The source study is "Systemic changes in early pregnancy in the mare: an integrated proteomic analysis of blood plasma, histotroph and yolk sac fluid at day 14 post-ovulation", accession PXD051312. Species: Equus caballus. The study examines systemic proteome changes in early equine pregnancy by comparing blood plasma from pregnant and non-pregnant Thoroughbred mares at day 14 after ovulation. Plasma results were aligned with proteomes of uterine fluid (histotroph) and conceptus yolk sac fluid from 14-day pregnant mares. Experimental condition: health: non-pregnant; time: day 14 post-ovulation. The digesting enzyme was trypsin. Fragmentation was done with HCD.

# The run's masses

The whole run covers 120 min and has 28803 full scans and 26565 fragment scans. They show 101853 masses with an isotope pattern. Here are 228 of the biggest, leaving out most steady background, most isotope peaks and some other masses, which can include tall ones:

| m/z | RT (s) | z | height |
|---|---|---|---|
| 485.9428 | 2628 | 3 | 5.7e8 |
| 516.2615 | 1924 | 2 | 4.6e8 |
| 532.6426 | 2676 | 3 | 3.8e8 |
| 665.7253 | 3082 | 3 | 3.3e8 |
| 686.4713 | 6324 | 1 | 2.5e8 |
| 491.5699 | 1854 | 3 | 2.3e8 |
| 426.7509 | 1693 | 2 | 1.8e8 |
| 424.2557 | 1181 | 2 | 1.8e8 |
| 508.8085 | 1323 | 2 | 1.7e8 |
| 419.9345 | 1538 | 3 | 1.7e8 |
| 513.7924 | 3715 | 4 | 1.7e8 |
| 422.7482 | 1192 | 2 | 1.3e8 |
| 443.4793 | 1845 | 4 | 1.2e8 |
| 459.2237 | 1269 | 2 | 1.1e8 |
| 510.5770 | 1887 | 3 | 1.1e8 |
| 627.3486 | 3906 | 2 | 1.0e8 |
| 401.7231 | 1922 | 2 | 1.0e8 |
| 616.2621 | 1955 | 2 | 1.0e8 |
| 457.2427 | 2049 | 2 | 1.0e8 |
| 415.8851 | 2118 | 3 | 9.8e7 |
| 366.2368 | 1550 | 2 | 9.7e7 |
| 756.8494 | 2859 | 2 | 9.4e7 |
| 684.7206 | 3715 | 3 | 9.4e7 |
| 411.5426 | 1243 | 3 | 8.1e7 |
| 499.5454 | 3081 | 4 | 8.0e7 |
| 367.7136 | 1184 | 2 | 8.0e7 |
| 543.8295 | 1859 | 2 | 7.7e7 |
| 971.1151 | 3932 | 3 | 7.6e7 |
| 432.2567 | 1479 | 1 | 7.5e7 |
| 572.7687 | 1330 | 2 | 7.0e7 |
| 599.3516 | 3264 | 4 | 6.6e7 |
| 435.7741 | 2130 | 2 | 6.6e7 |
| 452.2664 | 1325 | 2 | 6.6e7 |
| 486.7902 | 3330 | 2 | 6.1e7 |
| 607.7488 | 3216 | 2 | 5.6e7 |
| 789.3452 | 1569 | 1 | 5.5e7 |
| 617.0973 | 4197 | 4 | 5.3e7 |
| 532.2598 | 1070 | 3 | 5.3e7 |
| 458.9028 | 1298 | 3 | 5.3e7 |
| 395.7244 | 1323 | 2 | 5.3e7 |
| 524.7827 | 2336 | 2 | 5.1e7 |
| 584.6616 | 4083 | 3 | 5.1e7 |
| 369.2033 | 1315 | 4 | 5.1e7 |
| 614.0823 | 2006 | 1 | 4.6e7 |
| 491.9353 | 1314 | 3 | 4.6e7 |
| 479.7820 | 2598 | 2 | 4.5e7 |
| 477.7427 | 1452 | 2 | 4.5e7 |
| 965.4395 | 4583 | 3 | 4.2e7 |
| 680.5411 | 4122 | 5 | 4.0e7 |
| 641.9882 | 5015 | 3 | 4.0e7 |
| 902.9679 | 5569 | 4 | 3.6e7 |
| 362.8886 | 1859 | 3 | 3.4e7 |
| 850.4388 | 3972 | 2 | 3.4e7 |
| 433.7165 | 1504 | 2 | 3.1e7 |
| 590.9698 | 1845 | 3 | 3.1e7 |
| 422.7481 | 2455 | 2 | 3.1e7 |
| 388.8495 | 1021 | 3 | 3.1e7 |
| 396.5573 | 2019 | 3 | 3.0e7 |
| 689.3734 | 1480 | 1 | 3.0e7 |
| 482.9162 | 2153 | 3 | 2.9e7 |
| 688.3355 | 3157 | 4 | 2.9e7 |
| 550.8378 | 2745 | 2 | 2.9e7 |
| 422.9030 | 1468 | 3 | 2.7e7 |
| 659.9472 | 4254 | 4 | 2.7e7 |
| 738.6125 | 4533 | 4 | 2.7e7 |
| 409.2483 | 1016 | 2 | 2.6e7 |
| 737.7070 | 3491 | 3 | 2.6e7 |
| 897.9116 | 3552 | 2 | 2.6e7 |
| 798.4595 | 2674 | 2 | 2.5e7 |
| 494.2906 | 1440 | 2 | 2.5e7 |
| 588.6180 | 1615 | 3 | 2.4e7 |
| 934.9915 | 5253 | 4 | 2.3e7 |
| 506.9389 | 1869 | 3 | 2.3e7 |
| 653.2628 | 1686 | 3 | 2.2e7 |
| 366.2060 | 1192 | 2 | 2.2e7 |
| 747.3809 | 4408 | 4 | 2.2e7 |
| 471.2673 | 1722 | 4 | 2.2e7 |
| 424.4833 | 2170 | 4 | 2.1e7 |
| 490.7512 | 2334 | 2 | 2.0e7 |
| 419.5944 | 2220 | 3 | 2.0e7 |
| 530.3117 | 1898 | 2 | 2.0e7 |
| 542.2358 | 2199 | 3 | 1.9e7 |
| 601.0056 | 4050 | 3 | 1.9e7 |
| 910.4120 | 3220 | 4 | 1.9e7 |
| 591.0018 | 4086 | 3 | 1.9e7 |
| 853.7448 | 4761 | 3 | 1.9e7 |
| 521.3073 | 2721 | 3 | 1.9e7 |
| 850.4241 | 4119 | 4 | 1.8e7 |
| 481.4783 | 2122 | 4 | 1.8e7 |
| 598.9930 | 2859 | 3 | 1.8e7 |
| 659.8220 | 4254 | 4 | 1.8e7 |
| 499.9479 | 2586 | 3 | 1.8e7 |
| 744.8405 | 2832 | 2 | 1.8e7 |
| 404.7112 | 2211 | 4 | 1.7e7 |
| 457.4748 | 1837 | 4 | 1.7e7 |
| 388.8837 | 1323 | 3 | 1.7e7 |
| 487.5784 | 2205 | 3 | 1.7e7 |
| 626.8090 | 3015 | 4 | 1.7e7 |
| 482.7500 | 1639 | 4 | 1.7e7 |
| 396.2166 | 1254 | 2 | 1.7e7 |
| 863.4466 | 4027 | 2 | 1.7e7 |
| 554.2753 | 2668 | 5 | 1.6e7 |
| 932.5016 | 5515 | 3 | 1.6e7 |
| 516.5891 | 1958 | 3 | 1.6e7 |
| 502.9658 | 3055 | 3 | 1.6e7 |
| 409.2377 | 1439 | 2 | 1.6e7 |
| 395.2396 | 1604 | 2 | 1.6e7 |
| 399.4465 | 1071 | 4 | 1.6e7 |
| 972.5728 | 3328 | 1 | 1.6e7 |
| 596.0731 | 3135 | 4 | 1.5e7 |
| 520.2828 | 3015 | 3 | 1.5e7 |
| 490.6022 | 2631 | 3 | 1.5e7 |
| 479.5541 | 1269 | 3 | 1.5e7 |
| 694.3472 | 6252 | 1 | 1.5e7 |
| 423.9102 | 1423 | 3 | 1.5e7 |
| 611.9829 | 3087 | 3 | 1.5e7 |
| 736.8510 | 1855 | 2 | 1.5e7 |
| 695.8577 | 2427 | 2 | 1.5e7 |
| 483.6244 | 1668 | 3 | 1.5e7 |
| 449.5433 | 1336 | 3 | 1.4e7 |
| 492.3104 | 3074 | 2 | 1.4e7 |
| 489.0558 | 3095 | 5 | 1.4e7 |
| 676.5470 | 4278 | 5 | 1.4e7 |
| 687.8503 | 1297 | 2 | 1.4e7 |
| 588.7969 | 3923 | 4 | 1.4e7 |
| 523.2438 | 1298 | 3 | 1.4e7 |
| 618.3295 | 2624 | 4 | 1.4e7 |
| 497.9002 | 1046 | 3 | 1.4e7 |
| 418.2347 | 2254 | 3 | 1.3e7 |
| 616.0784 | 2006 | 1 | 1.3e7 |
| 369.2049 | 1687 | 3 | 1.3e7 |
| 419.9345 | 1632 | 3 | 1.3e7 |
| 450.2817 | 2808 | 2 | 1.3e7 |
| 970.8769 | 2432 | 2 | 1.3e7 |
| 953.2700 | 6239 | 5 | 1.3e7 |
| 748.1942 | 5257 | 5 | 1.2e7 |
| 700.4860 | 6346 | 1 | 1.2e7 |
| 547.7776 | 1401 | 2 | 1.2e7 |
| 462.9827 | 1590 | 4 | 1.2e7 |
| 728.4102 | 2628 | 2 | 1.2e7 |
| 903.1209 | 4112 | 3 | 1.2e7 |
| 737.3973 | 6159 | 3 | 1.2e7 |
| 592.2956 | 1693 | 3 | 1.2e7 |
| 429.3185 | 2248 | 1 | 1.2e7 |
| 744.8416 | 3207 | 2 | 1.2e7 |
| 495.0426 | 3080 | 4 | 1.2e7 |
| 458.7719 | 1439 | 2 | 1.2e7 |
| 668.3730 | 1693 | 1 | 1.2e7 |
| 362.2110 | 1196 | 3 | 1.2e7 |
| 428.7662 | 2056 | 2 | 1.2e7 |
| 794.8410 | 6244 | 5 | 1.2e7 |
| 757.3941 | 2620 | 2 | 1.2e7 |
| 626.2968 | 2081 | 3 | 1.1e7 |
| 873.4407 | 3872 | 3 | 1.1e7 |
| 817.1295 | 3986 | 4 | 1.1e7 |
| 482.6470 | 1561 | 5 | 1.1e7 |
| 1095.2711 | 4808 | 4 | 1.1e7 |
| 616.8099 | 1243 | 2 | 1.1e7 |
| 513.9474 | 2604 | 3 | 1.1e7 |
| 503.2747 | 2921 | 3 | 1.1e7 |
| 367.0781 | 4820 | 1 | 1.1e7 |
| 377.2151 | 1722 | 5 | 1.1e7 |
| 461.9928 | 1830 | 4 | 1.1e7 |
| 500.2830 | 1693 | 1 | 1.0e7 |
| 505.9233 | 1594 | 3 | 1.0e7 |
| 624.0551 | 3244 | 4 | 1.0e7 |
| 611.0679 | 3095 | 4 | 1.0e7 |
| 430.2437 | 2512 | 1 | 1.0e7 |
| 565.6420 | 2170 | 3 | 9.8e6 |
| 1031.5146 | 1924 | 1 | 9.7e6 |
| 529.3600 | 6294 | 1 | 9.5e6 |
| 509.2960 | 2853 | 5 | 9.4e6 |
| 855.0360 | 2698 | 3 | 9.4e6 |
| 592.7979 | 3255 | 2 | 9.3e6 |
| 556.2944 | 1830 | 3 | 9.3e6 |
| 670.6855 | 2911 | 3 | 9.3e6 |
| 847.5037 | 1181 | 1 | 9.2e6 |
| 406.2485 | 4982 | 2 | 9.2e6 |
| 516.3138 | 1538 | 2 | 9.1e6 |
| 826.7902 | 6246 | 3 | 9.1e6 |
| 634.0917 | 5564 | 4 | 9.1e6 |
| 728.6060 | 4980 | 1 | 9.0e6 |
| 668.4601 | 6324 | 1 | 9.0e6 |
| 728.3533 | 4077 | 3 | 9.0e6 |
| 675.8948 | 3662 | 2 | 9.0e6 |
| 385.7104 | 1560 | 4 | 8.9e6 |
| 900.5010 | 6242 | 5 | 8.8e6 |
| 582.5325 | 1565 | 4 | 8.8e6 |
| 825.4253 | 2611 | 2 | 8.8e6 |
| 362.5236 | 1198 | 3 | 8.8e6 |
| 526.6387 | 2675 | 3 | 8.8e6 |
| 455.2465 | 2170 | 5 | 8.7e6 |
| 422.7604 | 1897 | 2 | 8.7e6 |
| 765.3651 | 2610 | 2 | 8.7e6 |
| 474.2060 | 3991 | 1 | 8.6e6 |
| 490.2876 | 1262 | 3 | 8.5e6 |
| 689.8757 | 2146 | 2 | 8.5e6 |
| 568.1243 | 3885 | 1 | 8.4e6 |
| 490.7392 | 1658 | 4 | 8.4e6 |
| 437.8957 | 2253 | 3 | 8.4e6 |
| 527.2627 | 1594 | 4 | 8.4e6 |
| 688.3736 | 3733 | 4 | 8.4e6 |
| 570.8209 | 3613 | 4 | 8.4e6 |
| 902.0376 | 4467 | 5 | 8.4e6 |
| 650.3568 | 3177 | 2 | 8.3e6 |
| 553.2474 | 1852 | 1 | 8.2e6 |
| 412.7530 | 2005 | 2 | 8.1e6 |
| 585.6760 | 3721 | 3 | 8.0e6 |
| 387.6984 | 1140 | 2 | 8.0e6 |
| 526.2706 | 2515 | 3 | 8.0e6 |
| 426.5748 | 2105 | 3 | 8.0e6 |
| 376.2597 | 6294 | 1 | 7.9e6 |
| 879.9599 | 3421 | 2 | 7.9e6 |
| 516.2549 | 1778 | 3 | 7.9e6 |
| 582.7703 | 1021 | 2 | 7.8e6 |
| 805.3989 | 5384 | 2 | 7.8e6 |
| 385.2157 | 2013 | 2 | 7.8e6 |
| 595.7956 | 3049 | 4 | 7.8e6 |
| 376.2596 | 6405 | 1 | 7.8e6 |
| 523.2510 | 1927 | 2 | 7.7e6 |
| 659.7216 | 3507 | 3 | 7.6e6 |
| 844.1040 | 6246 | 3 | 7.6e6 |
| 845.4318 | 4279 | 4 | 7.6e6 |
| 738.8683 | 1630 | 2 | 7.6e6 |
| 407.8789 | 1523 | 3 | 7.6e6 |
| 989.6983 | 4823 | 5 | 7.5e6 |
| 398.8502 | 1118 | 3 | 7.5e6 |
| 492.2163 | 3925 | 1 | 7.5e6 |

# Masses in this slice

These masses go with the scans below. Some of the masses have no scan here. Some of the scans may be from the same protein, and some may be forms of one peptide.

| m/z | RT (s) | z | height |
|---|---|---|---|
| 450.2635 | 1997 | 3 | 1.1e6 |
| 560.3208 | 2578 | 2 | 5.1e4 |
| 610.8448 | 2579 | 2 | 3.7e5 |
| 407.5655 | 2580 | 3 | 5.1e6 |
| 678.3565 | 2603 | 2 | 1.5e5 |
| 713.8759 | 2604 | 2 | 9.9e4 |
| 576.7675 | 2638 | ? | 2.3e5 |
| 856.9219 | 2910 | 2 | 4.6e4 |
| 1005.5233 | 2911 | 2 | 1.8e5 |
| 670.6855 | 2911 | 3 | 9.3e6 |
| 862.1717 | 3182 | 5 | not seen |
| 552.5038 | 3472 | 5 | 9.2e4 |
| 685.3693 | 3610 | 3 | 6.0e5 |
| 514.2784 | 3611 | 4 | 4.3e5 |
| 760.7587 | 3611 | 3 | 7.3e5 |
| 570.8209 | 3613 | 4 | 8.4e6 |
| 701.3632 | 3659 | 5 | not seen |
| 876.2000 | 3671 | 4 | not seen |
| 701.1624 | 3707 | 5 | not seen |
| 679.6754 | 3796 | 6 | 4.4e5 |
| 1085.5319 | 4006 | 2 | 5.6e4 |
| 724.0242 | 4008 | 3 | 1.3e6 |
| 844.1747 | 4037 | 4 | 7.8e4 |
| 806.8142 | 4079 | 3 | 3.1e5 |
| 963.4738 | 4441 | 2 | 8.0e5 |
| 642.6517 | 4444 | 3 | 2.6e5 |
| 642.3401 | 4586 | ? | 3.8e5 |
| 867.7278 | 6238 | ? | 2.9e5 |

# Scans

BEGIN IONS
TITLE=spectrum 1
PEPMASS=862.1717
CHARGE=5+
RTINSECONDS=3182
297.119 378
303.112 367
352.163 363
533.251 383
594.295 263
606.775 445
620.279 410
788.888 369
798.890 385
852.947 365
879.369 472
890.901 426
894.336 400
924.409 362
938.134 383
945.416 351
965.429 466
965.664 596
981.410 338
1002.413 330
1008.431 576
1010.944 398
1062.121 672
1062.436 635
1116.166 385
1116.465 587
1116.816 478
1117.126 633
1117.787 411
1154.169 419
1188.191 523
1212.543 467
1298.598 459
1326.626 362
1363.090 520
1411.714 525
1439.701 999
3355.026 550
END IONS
Leading candidate: AC(+57.02)AQQGMVLYGWTDHSAC(+57.02)RPAC(+57.02)PAGMEYKEC(+57.02)VSPC(+57.02)TR as its M+2 isotope
Certainty: 50%
Marked peaks: y8 1008.431, y7 879.369, y5 620.279, y4 533.251, b3 303.112

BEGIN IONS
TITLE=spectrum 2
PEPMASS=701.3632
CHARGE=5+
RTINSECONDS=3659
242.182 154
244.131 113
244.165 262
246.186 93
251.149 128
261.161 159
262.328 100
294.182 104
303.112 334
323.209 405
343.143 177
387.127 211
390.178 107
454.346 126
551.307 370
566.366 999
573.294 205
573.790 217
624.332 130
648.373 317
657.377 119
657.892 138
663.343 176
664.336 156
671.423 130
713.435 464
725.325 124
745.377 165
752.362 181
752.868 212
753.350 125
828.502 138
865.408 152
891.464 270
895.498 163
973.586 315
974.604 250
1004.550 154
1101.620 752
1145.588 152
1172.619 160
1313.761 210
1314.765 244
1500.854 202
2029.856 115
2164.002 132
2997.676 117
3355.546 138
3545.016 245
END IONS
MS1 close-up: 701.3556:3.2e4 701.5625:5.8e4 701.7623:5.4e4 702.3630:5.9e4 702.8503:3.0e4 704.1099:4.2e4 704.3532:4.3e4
Leading candidate: KIVIKEC(+57.02)GGC(+57.02)PTC(+57.02)PEC(+57.02)LSVGPSVFIFPPKPK as its M+1 isotope
Certainty: 90%
Marked peaks: y5 566.366, y6 713.435, internal PPK 323.209, y12-H2O++ 648.373, y8 973.586, y2 244.165, y12 isotope 1314.765, b13++ isotope 752.868, y12 1313.761, b10++ 573.294, b13++ 752.362, b12-H2O++ 663.343, b2 242.182, b10 1145.588, b15++ 865.408, b4 454.346, y12++ 657.377, internal SVG 244.131

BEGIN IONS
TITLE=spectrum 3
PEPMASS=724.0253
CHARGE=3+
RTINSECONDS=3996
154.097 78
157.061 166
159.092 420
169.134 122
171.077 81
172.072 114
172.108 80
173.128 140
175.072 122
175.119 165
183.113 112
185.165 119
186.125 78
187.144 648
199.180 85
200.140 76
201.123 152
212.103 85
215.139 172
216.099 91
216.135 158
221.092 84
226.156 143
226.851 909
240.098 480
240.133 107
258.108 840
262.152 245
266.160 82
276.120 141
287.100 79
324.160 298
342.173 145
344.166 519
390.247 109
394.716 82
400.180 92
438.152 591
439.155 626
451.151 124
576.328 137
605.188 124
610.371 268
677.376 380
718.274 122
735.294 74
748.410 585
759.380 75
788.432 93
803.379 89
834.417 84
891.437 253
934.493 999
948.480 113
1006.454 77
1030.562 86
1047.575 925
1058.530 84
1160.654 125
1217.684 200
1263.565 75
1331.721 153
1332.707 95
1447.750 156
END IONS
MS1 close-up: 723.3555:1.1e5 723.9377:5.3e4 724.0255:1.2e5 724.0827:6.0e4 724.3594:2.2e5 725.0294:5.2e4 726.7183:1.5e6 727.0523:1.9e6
Leading candidate: SSTLNGYDN(+0.98)GIIWATWKSR
Certainty: 85%
Marked peaks: y7 934.493, y8 1047.575, b3-H2O 258.108, internal TL-CO 187.144, y6 748.410, Imm-W 159.092, y5 677.376, y15++ 891.437, y2 262.152, y10 1217.684, internal TL 215.139, b2-H2O 157.061, y1 175.119, internal KS 216.135, y12 1447.750, b3 276.120, y4 576.328, y9 1160.654, internal GYDN(+0.98) 451.151, b2 175.072, internal NG 172.072, y3 390.247, y11 1332.707, y14++ 834.417, internal GY 221.092

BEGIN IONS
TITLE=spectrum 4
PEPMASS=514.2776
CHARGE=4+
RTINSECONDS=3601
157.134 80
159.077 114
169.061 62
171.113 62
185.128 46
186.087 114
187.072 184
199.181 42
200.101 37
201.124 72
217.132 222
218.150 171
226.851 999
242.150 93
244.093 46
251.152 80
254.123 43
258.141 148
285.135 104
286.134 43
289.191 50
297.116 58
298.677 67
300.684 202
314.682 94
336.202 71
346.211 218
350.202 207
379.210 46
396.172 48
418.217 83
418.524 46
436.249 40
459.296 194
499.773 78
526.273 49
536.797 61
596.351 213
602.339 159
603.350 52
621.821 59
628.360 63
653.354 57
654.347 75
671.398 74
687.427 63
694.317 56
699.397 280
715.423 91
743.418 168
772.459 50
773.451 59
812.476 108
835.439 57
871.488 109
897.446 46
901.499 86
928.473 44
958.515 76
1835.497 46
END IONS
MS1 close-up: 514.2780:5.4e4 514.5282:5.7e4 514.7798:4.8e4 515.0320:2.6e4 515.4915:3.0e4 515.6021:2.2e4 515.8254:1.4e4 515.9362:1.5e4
Leading candidate: PFNRIAIGEGQQFHLGAAK
Certainty: 99%
Marked peaks: b6 699.397, a2 217.132, y4 346.211, y6 596.351, b6++ 350.202, y5 459.296, y2 218.150, y7 743.418, b4++ 258.141, y8 871.488, b7 812.476, b5++ 314.682, internal AIG 242.150, b9++ 499.773, a6 671.398, y2-NH3 201.124, y6++ 298.677, b5 628.360, y12++ 621.821, y3 289.191, internal GEG 244.093, internal HLGA 379.210, y8++ 436.249

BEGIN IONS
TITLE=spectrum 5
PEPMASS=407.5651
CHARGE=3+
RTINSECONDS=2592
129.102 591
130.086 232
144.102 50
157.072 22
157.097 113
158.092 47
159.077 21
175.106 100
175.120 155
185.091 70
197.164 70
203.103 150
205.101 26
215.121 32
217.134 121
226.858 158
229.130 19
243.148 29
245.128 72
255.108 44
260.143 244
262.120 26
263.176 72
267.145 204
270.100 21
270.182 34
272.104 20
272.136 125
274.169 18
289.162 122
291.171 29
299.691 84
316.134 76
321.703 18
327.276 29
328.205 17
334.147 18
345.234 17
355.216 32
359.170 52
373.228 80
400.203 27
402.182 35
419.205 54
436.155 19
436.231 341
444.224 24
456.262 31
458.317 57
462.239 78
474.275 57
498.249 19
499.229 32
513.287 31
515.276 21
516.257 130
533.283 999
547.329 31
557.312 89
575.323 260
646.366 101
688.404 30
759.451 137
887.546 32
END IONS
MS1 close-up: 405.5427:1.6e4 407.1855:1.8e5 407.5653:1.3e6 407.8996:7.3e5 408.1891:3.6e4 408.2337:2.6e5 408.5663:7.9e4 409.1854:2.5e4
Leading candidate: TTMKIIPFNR
Certainty: 99%
Marked peaks: y4 533.283, y3 436.231, b5 575.323, internal MK 260.143, y4++ 267.145, y1 175.120, b2 203.103, y6 759.451, y4-NH3 516.257, y2-NH3 272.136, y2 289.162, internal PF-CO 217.134, y5 646.366, a2 175.106, b5-H2O 557.312, internal MKI 373.228, b4 462.239, b3-H2O 316.134, internal PF 245.128, b2-H2O 185.091, internal TMKI 474.275, y3-NH3 419.205, internal PFN 359.170, y1-NH3 158.092, y7 887.546, a5 547.329, b6 688.404, internal FN 262.120, b4-H2O 444.224, b9-NH3++ 515.276

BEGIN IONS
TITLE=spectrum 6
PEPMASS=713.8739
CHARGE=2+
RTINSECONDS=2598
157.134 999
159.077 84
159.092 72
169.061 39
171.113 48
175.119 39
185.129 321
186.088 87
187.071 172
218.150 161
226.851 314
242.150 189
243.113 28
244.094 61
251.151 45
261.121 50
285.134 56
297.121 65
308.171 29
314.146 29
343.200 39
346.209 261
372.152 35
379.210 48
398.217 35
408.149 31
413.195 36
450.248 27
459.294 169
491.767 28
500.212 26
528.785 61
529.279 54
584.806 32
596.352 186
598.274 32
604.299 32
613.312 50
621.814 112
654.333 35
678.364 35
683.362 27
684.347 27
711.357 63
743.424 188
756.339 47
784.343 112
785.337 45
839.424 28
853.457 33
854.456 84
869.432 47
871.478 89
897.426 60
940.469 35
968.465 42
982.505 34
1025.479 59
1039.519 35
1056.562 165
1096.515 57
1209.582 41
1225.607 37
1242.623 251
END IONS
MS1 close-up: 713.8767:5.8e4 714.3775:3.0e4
Compared with scan 4, this peptide measures about 627.35 Da lighter. Recurring here: that scan's y2, y4, y5, y6, y7, y8 and y12++. Moved by the same mass: scan 4's b7 to 185.129 (b2 here).
Leading candidate: AIGEGQQFHLGAAK
Certainty: 99%
Marked peaks: a2 157.134, b2 185.129, y4 346.209, y12 1242.623, b3 242.150, y7 743.424, y6 596.352, internal GE 187.071, y5 459.294, y10 1056.562, y2 218.150, y12++ 621.814, y8 871.478, internal GQ 186.088, internal GE-CO 159.077, y8-NH3 854.456, y10++ 528.785, internal GEG 244.094, internal FH 285.134, internal IG 171.113, internal HLGA 379.210, internal HL 251.151, b9 968.465, internal GE-H2O 169.061, y12-NH3 1225.607, internal QFH 413.195, y13++ 678.364, internal FHL 398.217, internal GEGQ 372.152, a9 940.469, y9-NH3 982.505, internal HLG 308.171, internal GQQ 314.146

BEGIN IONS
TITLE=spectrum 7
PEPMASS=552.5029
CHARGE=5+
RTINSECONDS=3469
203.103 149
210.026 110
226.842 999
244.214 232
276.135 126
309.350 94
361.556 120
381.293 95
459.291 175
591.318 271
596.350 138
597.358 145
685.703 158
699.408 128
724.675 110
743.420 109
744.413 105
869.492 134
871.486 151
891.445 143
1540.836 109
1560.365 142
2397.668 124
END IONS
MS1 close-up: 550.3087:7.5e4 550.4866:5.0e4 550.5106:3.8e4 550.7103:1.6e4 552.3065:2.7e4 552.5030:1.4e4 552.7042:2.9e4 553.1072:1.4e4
Leading candidate: TTM(+15.99)KIIPFNRIAIGEGQQFHLGAAK as its M+1 isotope
Certainty: 85%
Marked peaks: b5 591.318, y5 459.291, y8 871.486, b2 203.103, y6 isotope 597.358, y6 596.350, y7 743.420

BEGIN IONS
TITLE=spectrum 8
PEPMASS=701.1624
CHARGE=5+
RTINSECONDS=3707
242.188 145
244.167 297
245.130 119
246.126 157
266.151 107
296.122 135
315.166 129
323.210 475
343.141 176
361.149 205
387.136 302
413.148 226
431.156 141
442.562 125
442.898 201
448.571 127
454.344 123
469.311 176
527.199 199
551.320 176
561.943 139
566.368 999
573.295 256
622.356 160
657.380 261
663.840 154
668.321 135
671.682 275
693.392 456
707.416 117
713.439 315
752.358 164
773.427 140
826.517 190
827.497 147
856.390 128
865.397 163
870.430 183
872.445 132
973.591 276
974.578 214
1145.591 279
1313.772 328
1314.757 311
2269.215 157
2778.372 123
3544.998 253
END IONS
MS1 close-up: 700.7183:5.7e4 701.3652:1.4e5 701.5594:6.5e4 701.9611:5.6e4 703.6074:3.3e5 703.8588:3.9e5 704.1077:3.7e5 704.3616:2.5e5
Leading candidate: KIVIKEC(+57.02)GGC(+57.02)PTC(+57.02)PEC(+57.02)LSVGPSVFIFPPKPK
Certainty: 90%
Marked peaks: y5 566.368, internal PPK 323.210, y12 1313.772, y6 713.439, internal C(+57.02)PE 387.136, y2 244.167, b10 1145.591, y8 973.591, y12++ 657.380, b10++ 573.295, y7 826.517, y4 469.311, b13++ 752.358, b15++ 865.397, b12-NH3++ 663.840, b2 242.188, b17+++ 668.321, b15-H2O++ 856.390, b12+++ 448.571, b4 454.344, internal FP 245.130

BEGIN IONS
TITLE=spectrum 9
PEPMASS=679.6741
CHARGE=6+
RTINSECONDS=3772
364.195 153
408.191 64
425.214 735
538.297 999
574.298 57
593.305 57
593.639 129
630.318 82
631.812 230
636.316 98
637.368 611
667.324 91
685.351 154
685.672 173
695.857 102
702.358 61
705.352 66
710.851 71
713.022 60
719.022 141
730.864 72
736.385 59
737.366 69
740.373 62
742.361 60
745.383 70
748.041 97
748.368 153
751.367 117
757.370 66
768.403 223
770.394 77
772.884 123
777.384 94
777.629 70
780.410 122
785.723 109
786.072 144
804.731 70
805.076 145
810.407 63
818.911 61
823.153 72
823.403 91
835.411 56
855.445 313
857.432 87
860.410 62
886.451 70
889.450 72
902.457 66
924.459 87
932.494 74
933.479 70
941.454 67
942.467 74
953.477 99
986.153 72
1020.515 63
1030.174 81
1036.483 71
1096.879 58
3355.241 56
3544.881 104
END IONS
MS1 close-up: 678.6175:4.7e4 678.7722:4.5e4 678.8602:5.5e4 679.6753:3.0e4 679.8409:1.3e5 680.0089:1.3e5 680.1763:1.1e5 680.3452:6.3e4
Leading candidate: unidentified

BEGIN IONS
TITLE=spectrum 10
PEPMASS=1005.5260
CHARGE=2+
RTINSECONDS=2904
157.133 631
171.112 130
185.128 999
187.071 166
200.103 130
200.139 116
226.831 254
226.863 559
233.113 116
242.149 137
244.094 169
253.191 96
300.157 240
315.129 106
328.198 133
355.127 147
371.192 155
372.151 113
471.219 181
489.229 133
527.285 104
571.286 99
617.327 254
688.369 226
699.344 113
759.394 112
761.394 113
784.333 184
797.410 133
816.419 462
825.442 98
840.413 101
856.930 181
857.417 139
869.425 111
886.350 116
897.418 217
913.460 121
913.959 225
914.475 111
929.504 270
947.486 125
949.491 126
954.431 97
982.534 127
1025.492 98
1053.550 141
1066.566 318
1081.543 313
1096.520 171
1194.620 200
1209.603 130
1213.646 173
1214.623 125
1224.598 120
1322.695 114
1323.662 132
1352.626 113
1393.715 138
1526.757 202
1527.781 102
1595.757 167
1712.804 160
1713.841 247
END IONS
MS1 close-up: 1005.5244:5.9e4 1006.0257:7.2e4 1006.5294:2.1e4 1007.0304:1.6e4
Leading candidate: IAIGEGQQFHLGAAKQAGDV
Certainty: 99%
Marked peaks: b2 185.128, a2 157.133, y9 816.419, y11 1066.566, b10 1081.543, y10 929.504, y6 617.327, internal IGE 300.157, y7 688.369, y18++ isotope 913.959, y15 1526.757, b11 1194.620, y5-H2O 471.219, y17++ 856.930, y12 1213.646, internal GEG 244.094, internal GE 187.071, y17 1712.804, internal AIGE 371.192, a10 1053.550, b14 1393.715, internal AIG 242.149, internal AKQ 328.198, y5 489.229, b8 797.410, y13-H2O 1323.662, internal QA 200.103, internal IG 171.112, y18++ 913.460, y2 233.113, internal AK 200.139, b13 1322.695, internal GEGQ 372.151, y8 759.394, internal EGQ 315.129, b16++ 825.442

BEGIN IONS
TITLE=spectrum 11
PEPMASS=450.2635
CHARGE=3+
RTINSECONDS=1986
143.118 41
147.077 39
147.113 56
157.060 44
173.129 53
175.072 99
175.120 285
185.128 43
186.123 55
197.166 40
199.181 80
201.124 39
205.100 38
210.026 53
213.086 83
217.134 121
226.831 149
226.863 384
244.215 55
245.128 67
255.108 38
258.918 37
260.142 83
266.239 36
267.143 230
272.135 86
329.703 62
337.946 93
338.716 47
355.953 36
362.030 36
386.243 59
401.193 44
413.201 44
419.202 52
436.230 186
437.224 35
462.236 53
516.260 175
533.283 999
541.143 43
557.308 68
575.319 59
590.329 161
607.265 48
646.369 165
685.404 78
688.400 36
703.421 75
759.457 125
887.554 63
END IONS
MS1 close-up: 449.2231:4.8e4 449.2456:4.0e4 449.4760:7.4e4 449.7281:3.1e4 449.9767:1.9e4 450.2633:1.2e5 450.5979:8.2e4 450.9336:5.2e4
Compared with scan 5, the neutral mass is about 128.10 Da heavier. The peaks in common include that scan's y1, y3, y4, y4++, y5, y6 and y7. Moved by the same mass: that scan's b4 to 590.329 (b5 here), b5 to 703.421 (b6 here).
Leading candidate: KTTMKIIPFNR
Certainty: 99%
Marked peaks: y4 533.283, y1 175.120, y4++ 267.143, y3 436.230, y4-NH3 516.260, y5 646.369, b5 590.329, y6 759.457, internal PF-CO 217.134, y2-NH3 272.135, internal MK 260.142, b6-H2O 685.404, b6 703.421, internal PF 245.128, y7 887.554, b4 462.236, y3-NH3 419.202

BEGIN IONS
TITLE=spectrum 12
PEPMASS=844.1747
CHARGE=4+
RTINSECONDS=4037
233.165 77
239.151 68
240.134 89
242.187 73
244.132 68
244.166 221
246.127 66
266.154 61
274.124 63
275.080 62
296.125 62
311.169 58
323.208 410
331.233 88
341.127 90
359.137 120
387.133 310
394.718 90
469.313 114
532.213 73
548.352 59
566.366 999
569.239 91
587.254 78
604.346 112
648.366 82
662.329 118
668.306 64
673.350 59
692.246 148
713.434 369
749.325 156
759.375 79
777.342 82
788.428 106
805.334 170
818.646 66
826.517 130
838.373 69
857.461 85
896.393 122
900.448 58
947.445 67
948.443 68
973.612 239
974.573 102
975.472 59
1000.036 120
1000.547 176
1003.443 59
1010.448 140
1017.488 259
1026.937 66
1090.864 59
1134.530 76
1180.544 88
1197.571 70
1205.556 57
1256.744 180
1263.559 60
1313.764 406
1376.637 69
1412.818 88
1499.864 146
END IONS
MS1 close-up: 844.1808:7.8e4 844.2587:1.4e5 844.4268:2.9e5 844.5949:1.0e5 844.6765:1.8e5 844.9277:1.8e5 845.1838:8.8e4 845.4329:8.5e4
Relative to scan 8, this peptide measures about 128.11 Da lighter. The peaks in common include that scan's y2, y4, y5, y6, y7 and y12. Shifted by that mass: that scan's b10 to 1017.488 (b9 here).
Leading candidate: IVIKEC(+57.02)GGC(+57.02)PTC(+57.02)PEC(+57.02)LSVGPSVFIFPPKPK
Certainty: 90%
Marked peaks: y5 566.366, internal PPK 323.208, y12 1313.764, y6 713.434, internal C(+57.02)PE 387.133, b9 1017.488, y2 244.166, y11 1256.744, y18++ isotope 1000.547, y14 1499.864, y7 826.517, y18++ 1000.036, internal C(+57.02)PT 359.137, y4 469.313, internal C(+57.02)PT-H2O 341.127, y13 1412.818, b8 857.461, internal PEC(+57.02)LS 587.254, b11-H2O 1197.571, internal SVG 244.132, internal C(+57.02)GG 275.080

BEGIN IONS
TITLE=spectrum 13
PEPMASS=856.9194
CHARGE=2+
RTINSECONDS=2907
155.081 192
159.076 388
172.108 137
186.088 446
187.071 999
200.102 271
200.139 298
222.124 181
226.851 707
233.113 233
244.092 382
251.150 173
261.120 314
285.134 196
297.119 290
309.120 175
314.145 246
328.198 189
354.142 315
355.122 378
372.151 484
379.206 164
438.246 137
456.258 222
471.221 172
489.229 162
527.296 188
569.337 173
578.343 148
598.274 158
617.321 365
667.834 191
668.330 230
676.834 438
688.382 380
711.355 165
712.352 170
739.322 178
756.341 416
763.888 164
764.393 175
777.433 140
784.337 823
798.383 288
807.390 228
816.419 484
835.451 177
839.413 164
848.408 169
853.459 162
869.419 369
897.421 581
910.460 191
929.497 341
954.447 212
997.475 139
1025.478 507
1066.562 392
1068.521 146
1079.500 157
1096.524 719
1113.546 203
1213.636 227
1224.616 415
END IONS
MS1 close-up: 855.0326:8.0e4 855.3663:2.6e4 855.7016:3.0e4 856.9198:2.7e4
Against scan 10, this peptide measures about 297.21 Da lighter. The two peak together, so the shorter may have broken off the longer in the ion source. Shared peaks include scan 10's y2, y5, y6, y9, y10, y11 and y12. Shifted by that mass, divided by the ion's charge: scan 10's b10 to 784.337 (b7 here), b11 to 897.421 (b8 here), b13 to 1025.478 (b10 here), b14 to 1096.524 (b11 here), b16++ to 676.834 (b13++ here).
Leading candidate: GEGQQFHLGAAKQAGDV
Certainty: 99%
Marked peaks: b2 187.071, b7 784.337, b11 1096.524, b8 897.421, b10 1025.478, b4 372.151, y9 816.419, internal GQ 186.088, b13++ 676.834, a7 756.341, b12 1224.616, y11 1066.562, a2 159.076, b3 244.092, b4-NH3 355.122, a8 869.419, y6 617.321, y10 929.497, b4-H2O 354.142, internal AK 200.139, b16++ 798.383, internal QA 200.102, internal GQQ 314.145, y2 233.113, b13-NH3++ 668.330, y12 1213.636, b9 954.447, internal FH 285.134, b13-H2O++ 667.834, internal AKQ 328.198, y15++ isotope 764.393, internal HL 251.150, y5-H2O 471.221, b14++ 712.352, parent-NH3++ 848.408, y15++ 763.888, internal HLGA 379.206, y5 489.229, a11 1068.521, internal QA-CO 172.108

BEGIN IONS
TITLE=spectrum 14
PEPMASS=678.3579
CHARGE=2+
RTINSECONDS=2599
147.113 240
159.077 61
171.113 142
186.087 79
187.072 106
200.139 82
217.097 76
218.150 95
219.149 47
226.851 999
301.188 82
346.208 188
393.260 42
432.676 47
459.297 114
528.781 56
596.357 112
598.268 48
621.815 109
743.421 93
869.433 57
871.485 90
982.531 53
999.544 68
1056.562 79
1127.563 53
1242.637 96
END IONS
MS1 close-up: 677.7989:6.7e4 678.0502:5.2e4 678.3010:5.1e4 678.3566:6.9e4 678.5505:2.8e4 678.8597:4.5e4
Relative to scan 6, this peptide measures about 71.03 Da lighter. The two peak together, so the shorter may have broken off the longer in the ion source. Shared peaks include scan 6's y5, y6, y7, y8, y10, y10++, y12 and y12++. Shifted by that mass: scan 6's b3 to 171.113 (b2 here).
Leading candidate: IGEGQQFHLGAAK
Certainty: 99%
Marked peaks: y1 147.113, y4 346.208, b2 171.113, y5 459.297, y6 596.357, y12++ 621.815, internal GE 187.072, y12 1242.637, y2 218.150, y7 743.421, y8 871.485, y2-H2O 200.139, y10 1056.562, internal GQ 186.087, y9 999.544, internal GE-CO 159.077, y10++ 528.781

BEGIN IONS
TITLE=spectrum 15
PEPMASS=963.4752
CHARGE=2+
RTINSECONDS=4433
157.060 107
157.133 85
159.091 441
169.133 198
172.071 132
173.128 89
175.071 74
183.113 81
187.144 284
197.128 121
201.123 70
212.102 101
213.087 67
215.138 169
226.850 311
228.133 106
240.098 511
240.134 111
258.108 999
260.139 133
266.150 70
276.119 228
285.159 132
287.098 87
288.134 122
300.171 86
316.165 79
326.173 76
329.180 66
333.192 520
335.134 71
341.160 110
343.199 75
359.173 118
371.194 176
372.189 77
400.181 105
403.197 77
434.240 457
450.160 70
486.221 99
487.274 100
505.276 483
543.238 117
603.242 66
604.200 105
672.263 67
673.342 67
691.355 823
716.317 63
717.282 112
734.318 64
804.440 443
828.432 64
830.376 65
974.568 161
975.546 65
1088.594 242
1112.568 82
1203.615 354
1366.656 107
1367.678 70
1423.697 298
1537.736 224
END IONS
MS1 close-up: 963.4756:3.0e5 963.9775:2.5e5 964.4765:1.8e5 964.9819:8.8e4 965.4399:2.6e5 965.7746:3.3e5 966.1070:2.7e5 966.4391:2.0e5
Against scan 3, the neutral mass is about 244.12 Da lighter. Recurring here: that scan's b2 and b3. Moved by the same mass: scan 3's y11 to 1088.594 (y9 here), y12 to 1203.615 (y10 here).
Leading candidate: SSTLNGYDNGIIWATWK
Certainty: 99%
Marked peaks: b3-H2O 258.108, y5 691.355, y2 333.192, y4 505.276, y3 434.240, y6 804.440, Imm-W 159.091, y10 1203.615, y12 1423.697, internal TL-CO 187.144, y9 1088.594, b3 276.119, y13 1537.736, b4-H2O 371.194, internal TL 215.138, internal TW-CO 260.139, internal NG 172.071, internal TW 288.134, internal TL-H2O 197.128, internal WAT 359.173, b6-NH3 543.238, internal WAT-H2O 341.160, b2-H2O 157.060, internal LN 228.133, internal DNGI 400.181, b5-NH3 486.221, internal DNG 287.098, internal IW 300.171, y2-NH3 316.165, b2 175.071, internal NGY 335.134, internal NGYD 450.160, y5-H2O 673.342, internal TLN 329.180

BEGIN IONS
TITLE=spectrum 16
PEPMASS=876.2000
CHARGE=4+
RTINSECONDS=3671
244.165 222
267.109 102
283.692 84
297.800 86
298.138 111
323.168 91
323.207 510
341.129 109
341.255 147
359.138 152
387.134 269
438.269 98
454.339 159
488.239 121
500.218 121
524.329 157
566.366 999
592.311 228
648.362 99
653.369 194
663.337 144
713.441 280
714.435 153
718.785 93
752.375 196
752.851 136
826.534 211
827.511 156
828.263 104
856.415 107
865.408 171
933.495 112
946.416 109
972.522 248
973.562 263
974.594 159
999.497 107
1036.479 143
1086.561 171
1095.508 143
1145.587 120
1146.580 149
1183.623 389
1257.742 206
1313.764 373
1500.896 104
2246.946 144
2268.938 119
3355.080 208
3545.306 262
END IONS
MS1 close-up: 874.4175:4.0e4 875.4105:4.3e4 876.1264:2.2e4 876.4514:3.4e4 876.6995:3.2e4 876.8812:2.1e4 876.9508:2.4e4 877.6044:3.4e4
The same neutral mass as scan 8, at another charge. The peaks in common include scan 8's b4, b10, b15++, y2, y5, y6 and y12.
Leading candidate: KIVIKEC(+57.02)GGC(+57.02)PTC(+57.02)PEC(+57.02)LSVGPSVFIFPPKPK
Certainty: 90%
Marked peaks: y5 566.366, internal PPK 323.207, y12 1313.764, y6 713.441, internal C(+57.02)PE 387.134, y2 244.165, b15++ 865.408, b4 454.339, internal C(+57.02)PT 359.138, b3 341.255, b12-H2O++ 663.337, b18-H2O++ 1036.479, internal PEC(+57.02)L 500.218, b10 1145.587, internal C(+57.02)PT-H2O 341.129, b15-H2O++ 856.415, y5++ 283.692

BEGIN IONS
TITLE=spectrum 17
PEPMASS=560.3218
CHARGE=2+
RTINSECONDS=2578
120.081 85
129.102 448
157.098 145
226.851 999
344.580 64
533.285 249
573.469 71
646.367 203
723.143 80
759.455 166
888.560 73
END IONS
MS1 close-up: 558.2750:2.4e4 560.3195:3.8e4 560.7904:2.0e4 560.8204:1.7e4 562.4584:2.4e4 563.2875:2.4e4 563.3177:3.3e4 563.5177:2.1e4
Relative to scan 5, the neutral mass is about 101.04 Da lighter. The two peak together, so the shorter may have broken off the longer in the ion source. The peaks in common include scan 5's y4, y5 and y6.
Leading candidate: TMKIIPFNR
Certainty: 90%
Marked peaks: y4 533.285, y5 646.367, y6 759.455, Imm-F 120.081

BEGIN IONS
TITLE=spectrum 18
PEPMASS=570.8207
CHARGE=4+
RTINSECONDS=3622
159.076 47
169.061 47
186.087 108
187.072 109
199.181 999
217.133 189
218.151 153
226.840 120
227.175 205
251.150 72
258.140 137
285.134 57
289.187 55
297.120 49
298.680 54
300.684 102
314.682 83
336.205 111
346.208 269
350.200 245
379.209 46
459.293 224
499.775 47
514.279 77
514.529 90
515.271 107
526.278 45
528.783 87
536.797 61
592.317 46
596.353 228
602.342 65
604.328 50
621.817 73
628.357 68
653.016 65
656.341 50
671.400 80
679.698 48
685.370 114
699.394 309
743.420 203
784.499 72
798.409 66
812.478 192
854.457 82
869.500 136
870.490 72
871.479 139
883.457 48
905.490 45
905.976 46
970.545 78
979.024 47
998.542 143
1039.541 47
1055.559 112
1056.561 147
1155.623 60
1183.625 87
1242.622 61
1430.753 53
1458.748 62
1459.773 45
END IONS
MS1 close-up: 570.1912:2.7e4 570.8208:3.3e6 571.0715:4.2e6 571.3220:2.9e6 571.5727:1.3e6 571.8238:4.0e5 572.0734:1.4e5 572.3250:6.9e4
Relative to scan 4, this peptide measures about 226.17 Da heavier. The two peak together, so the shorter may have broken off the longer in the ion source. The peaks in common include that scan's y3, y4, y5, y6, y6++, y7, y8 and y12++.
Leading candidate: IIPFNRIAIGEGQQFHLGAAK
Certainty: 98%
Marked peaks: a2 199.181, internal PFNRIA 699.394, y4 346.208, y6 596.353, y5 459.293, b2 227.175, y7 743.420, y2 218.151, y10 1056.561, y8 871.479, y19+++ 685.370, internal GE 187.072, internal GQ 186.087, internal PFNR 515.271, y19++++ isotope 514.529, y10++ 528.783, y8-NH3 854.457, y19++++ 514.279, y12++ 621.817, internal HL 251.150, internal PFNRI 628.357, y18+++ 653.016, y12 1242.622, internal FH 285.134, y3 289.187, y6++ 298.680, internal GE-CO 159.076, internal GE-H2O 169.061, y18++ 979.024, y10-NH3 1039.541, internal HLGA 379.209, internal QFHL 526.278, y17++ 905.490

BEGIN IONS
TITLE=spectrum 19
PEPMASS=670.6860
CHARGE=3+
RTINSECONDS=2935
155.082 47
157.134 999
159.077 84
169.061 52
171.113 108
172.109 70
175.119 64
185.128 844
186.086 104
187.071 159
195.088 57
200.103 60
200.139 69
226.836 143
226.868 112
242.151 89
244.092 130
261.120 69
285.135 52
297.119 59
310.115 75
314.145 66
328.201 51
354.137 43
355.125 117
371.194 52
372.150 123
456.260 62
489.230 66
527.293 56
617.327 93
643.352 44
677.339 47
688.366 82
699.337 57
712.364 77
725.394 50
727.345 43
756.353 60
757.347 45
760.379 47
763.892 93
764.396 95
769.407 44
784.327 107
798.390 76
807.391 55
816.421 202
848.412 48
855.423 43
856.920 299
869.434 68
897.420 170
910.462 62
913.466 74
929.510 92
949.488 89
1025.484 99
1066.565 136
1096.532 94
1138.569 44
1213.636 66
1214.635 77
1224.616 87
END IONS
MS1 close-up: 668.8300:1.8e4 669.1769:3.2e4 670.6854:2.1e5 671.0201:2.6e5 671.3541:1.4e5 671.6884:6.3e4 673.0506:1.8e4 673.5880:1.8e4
The same neutral mass as scan 10, in a different charge state. The peaks in common include scan 10's y6, y7, y9, y10, y11, y12, y17++ and y18++.
Leading candidate: IAIGEGQQFHLGAAKQAGDV
Certainty: 99%
Marked peaks: a2 157.134, b2 185.128, y17++ 856.920, y9 816.421, internal GE 187.071, y11 1066.565, internal GEG 244.092, internal GEGQ 372.150, internal IG 171.113, internal GQ 186.086, y15++ isotope 764.396, y6 617.327, y15++ 763.892, y10 929.510, internal AIG 242.151, internal GE-CO 159.077, y7 688.366, y12 isotope 1214.635, y18++ 913.466, internal QA-CO 172.109, internal AK 200.139, y5 489.230, y12 1213.636, internal GQQ 314.145, y10-H2O++ 456.260, internal QA 200.103, y8-H2O++ 371.194, internal FH 285.135, internal GE-H2O 169.061, internal AKQ 328.201, y17-NH3++ 848.412

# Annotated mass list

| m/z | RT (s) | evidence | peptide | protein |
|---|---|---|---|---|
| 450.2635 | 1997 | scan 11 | KTTMKIIPFNR | FGG |
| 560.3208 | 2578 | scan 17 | TMKIIPFNR | FGG |
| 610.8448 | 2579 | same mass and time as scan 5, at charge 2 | TTMKIIPFNR | FGG |
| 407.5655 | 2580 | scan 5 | TTMKIIPFNR | FGG |
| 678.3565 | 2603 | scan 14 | IGEGQQFHLGAAK | FGG |
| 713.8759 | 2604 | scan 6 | AIGEGQQFHLGAAK | FGG |
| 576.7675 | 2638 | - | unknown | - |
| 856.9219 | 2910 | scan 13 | GEGQQFHLGAAKQAGDV | FGG |
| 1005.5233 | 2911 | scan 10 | IAIGEGQQFHLGAAKQAGDV | FGG |
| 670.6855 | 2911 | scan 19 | IAIGEGQQFHLGAAKQAGDV | FGG |
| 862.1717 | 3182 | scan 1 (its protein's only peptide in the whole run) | AC(+57.02)AQQGMVLYGWTDHSAC(+57.02)RPAC(+57.02)PAGMEYKEC(+57.02)VSPC(+57.02)TR as its M+2 isotope (uncertain) | VWF, if the peptide is right (rests on one peptide) |
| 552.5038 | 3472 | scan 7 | TTM(+15.99)KIIPFNRIAIGEGQQFHLGAAK as its M+1 isotope | FGG |
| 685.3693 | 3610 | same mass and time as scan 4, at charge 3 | PFNRIAIGEGQQFHLGAAK | FGG |
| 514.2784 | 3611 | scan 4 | PFNRIAIGEGQQFHLGAAK | FGG |
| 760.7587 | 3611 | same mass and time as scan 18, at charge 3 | IIPFNRIAIGEGQQFHLGAAK | FGG |
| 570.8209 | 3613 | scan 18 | IIPFNRIAIGEGQQFHLGAAK | FGG |
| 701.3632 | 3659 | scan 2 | KIVIKEC(+57.02)GGC(+57.02)PTC(+57.02)PEC(+57.02)LSVGPSVFIFPPKPK as its M+1 isotope | Ig-like domain-containing protein (H9GZT5) |
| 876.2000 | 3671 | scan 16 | KIVIKEC(+57.02)GGC(+57.02)PTC(+57.02)PEC(+57.02)LSVGPSVFIFPPKPK | Ig-like domain-containing protein (H9GZT5) |
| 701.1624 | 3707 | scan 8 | KIVIKEC(+57.02)GGC(+57.02)PTC(+57.02)PEC(+57.02)LSVGPSVFIFPPKPK | Ig-like domain-containing protein (H9GZT5) |
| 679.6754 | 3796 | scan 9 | unknown | - |
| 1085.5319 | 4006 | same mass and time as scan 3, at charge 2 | SSTLNGYDN(+0.98)GIIWATWKSR | FGG |
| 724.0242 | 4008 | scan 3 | SSTLNGYDN(+0.98)GIIWATWKSR | FGG |
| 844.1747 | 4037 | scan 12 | IVIKEC(+57.02)GGC(+57.02)PTC(+57.02)PEC(+57.02)LSVGPSVFIFPPKPK | Ig-like domain-containing protein (H9GZT5) |
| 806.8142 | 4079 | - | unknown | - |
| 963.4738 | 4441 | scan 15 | SSTLNGYDNGIIWATWK | FGG |
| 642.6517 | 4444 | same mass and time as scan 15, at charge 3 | SSTLNGYDNGIIWATWK | FGG |
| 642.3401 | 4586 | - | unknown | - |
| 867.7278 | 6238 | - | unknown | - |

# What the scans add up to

- Scans 2, 8, 12 and 16: 2 peptides of Ig-like domain-containing protein (H9GZT5). These scans cover residues 193-223 of its 493 residues.
- Scans 3, 4, 5, 6, 7, 10, 11, 13, 14, 15, 17, 18 and 19: 12 peptides of Fibrinogen gamma chain (FGG, F6W2Y1). These scans cover residues 390-408 and 414-444 of its 444 residues.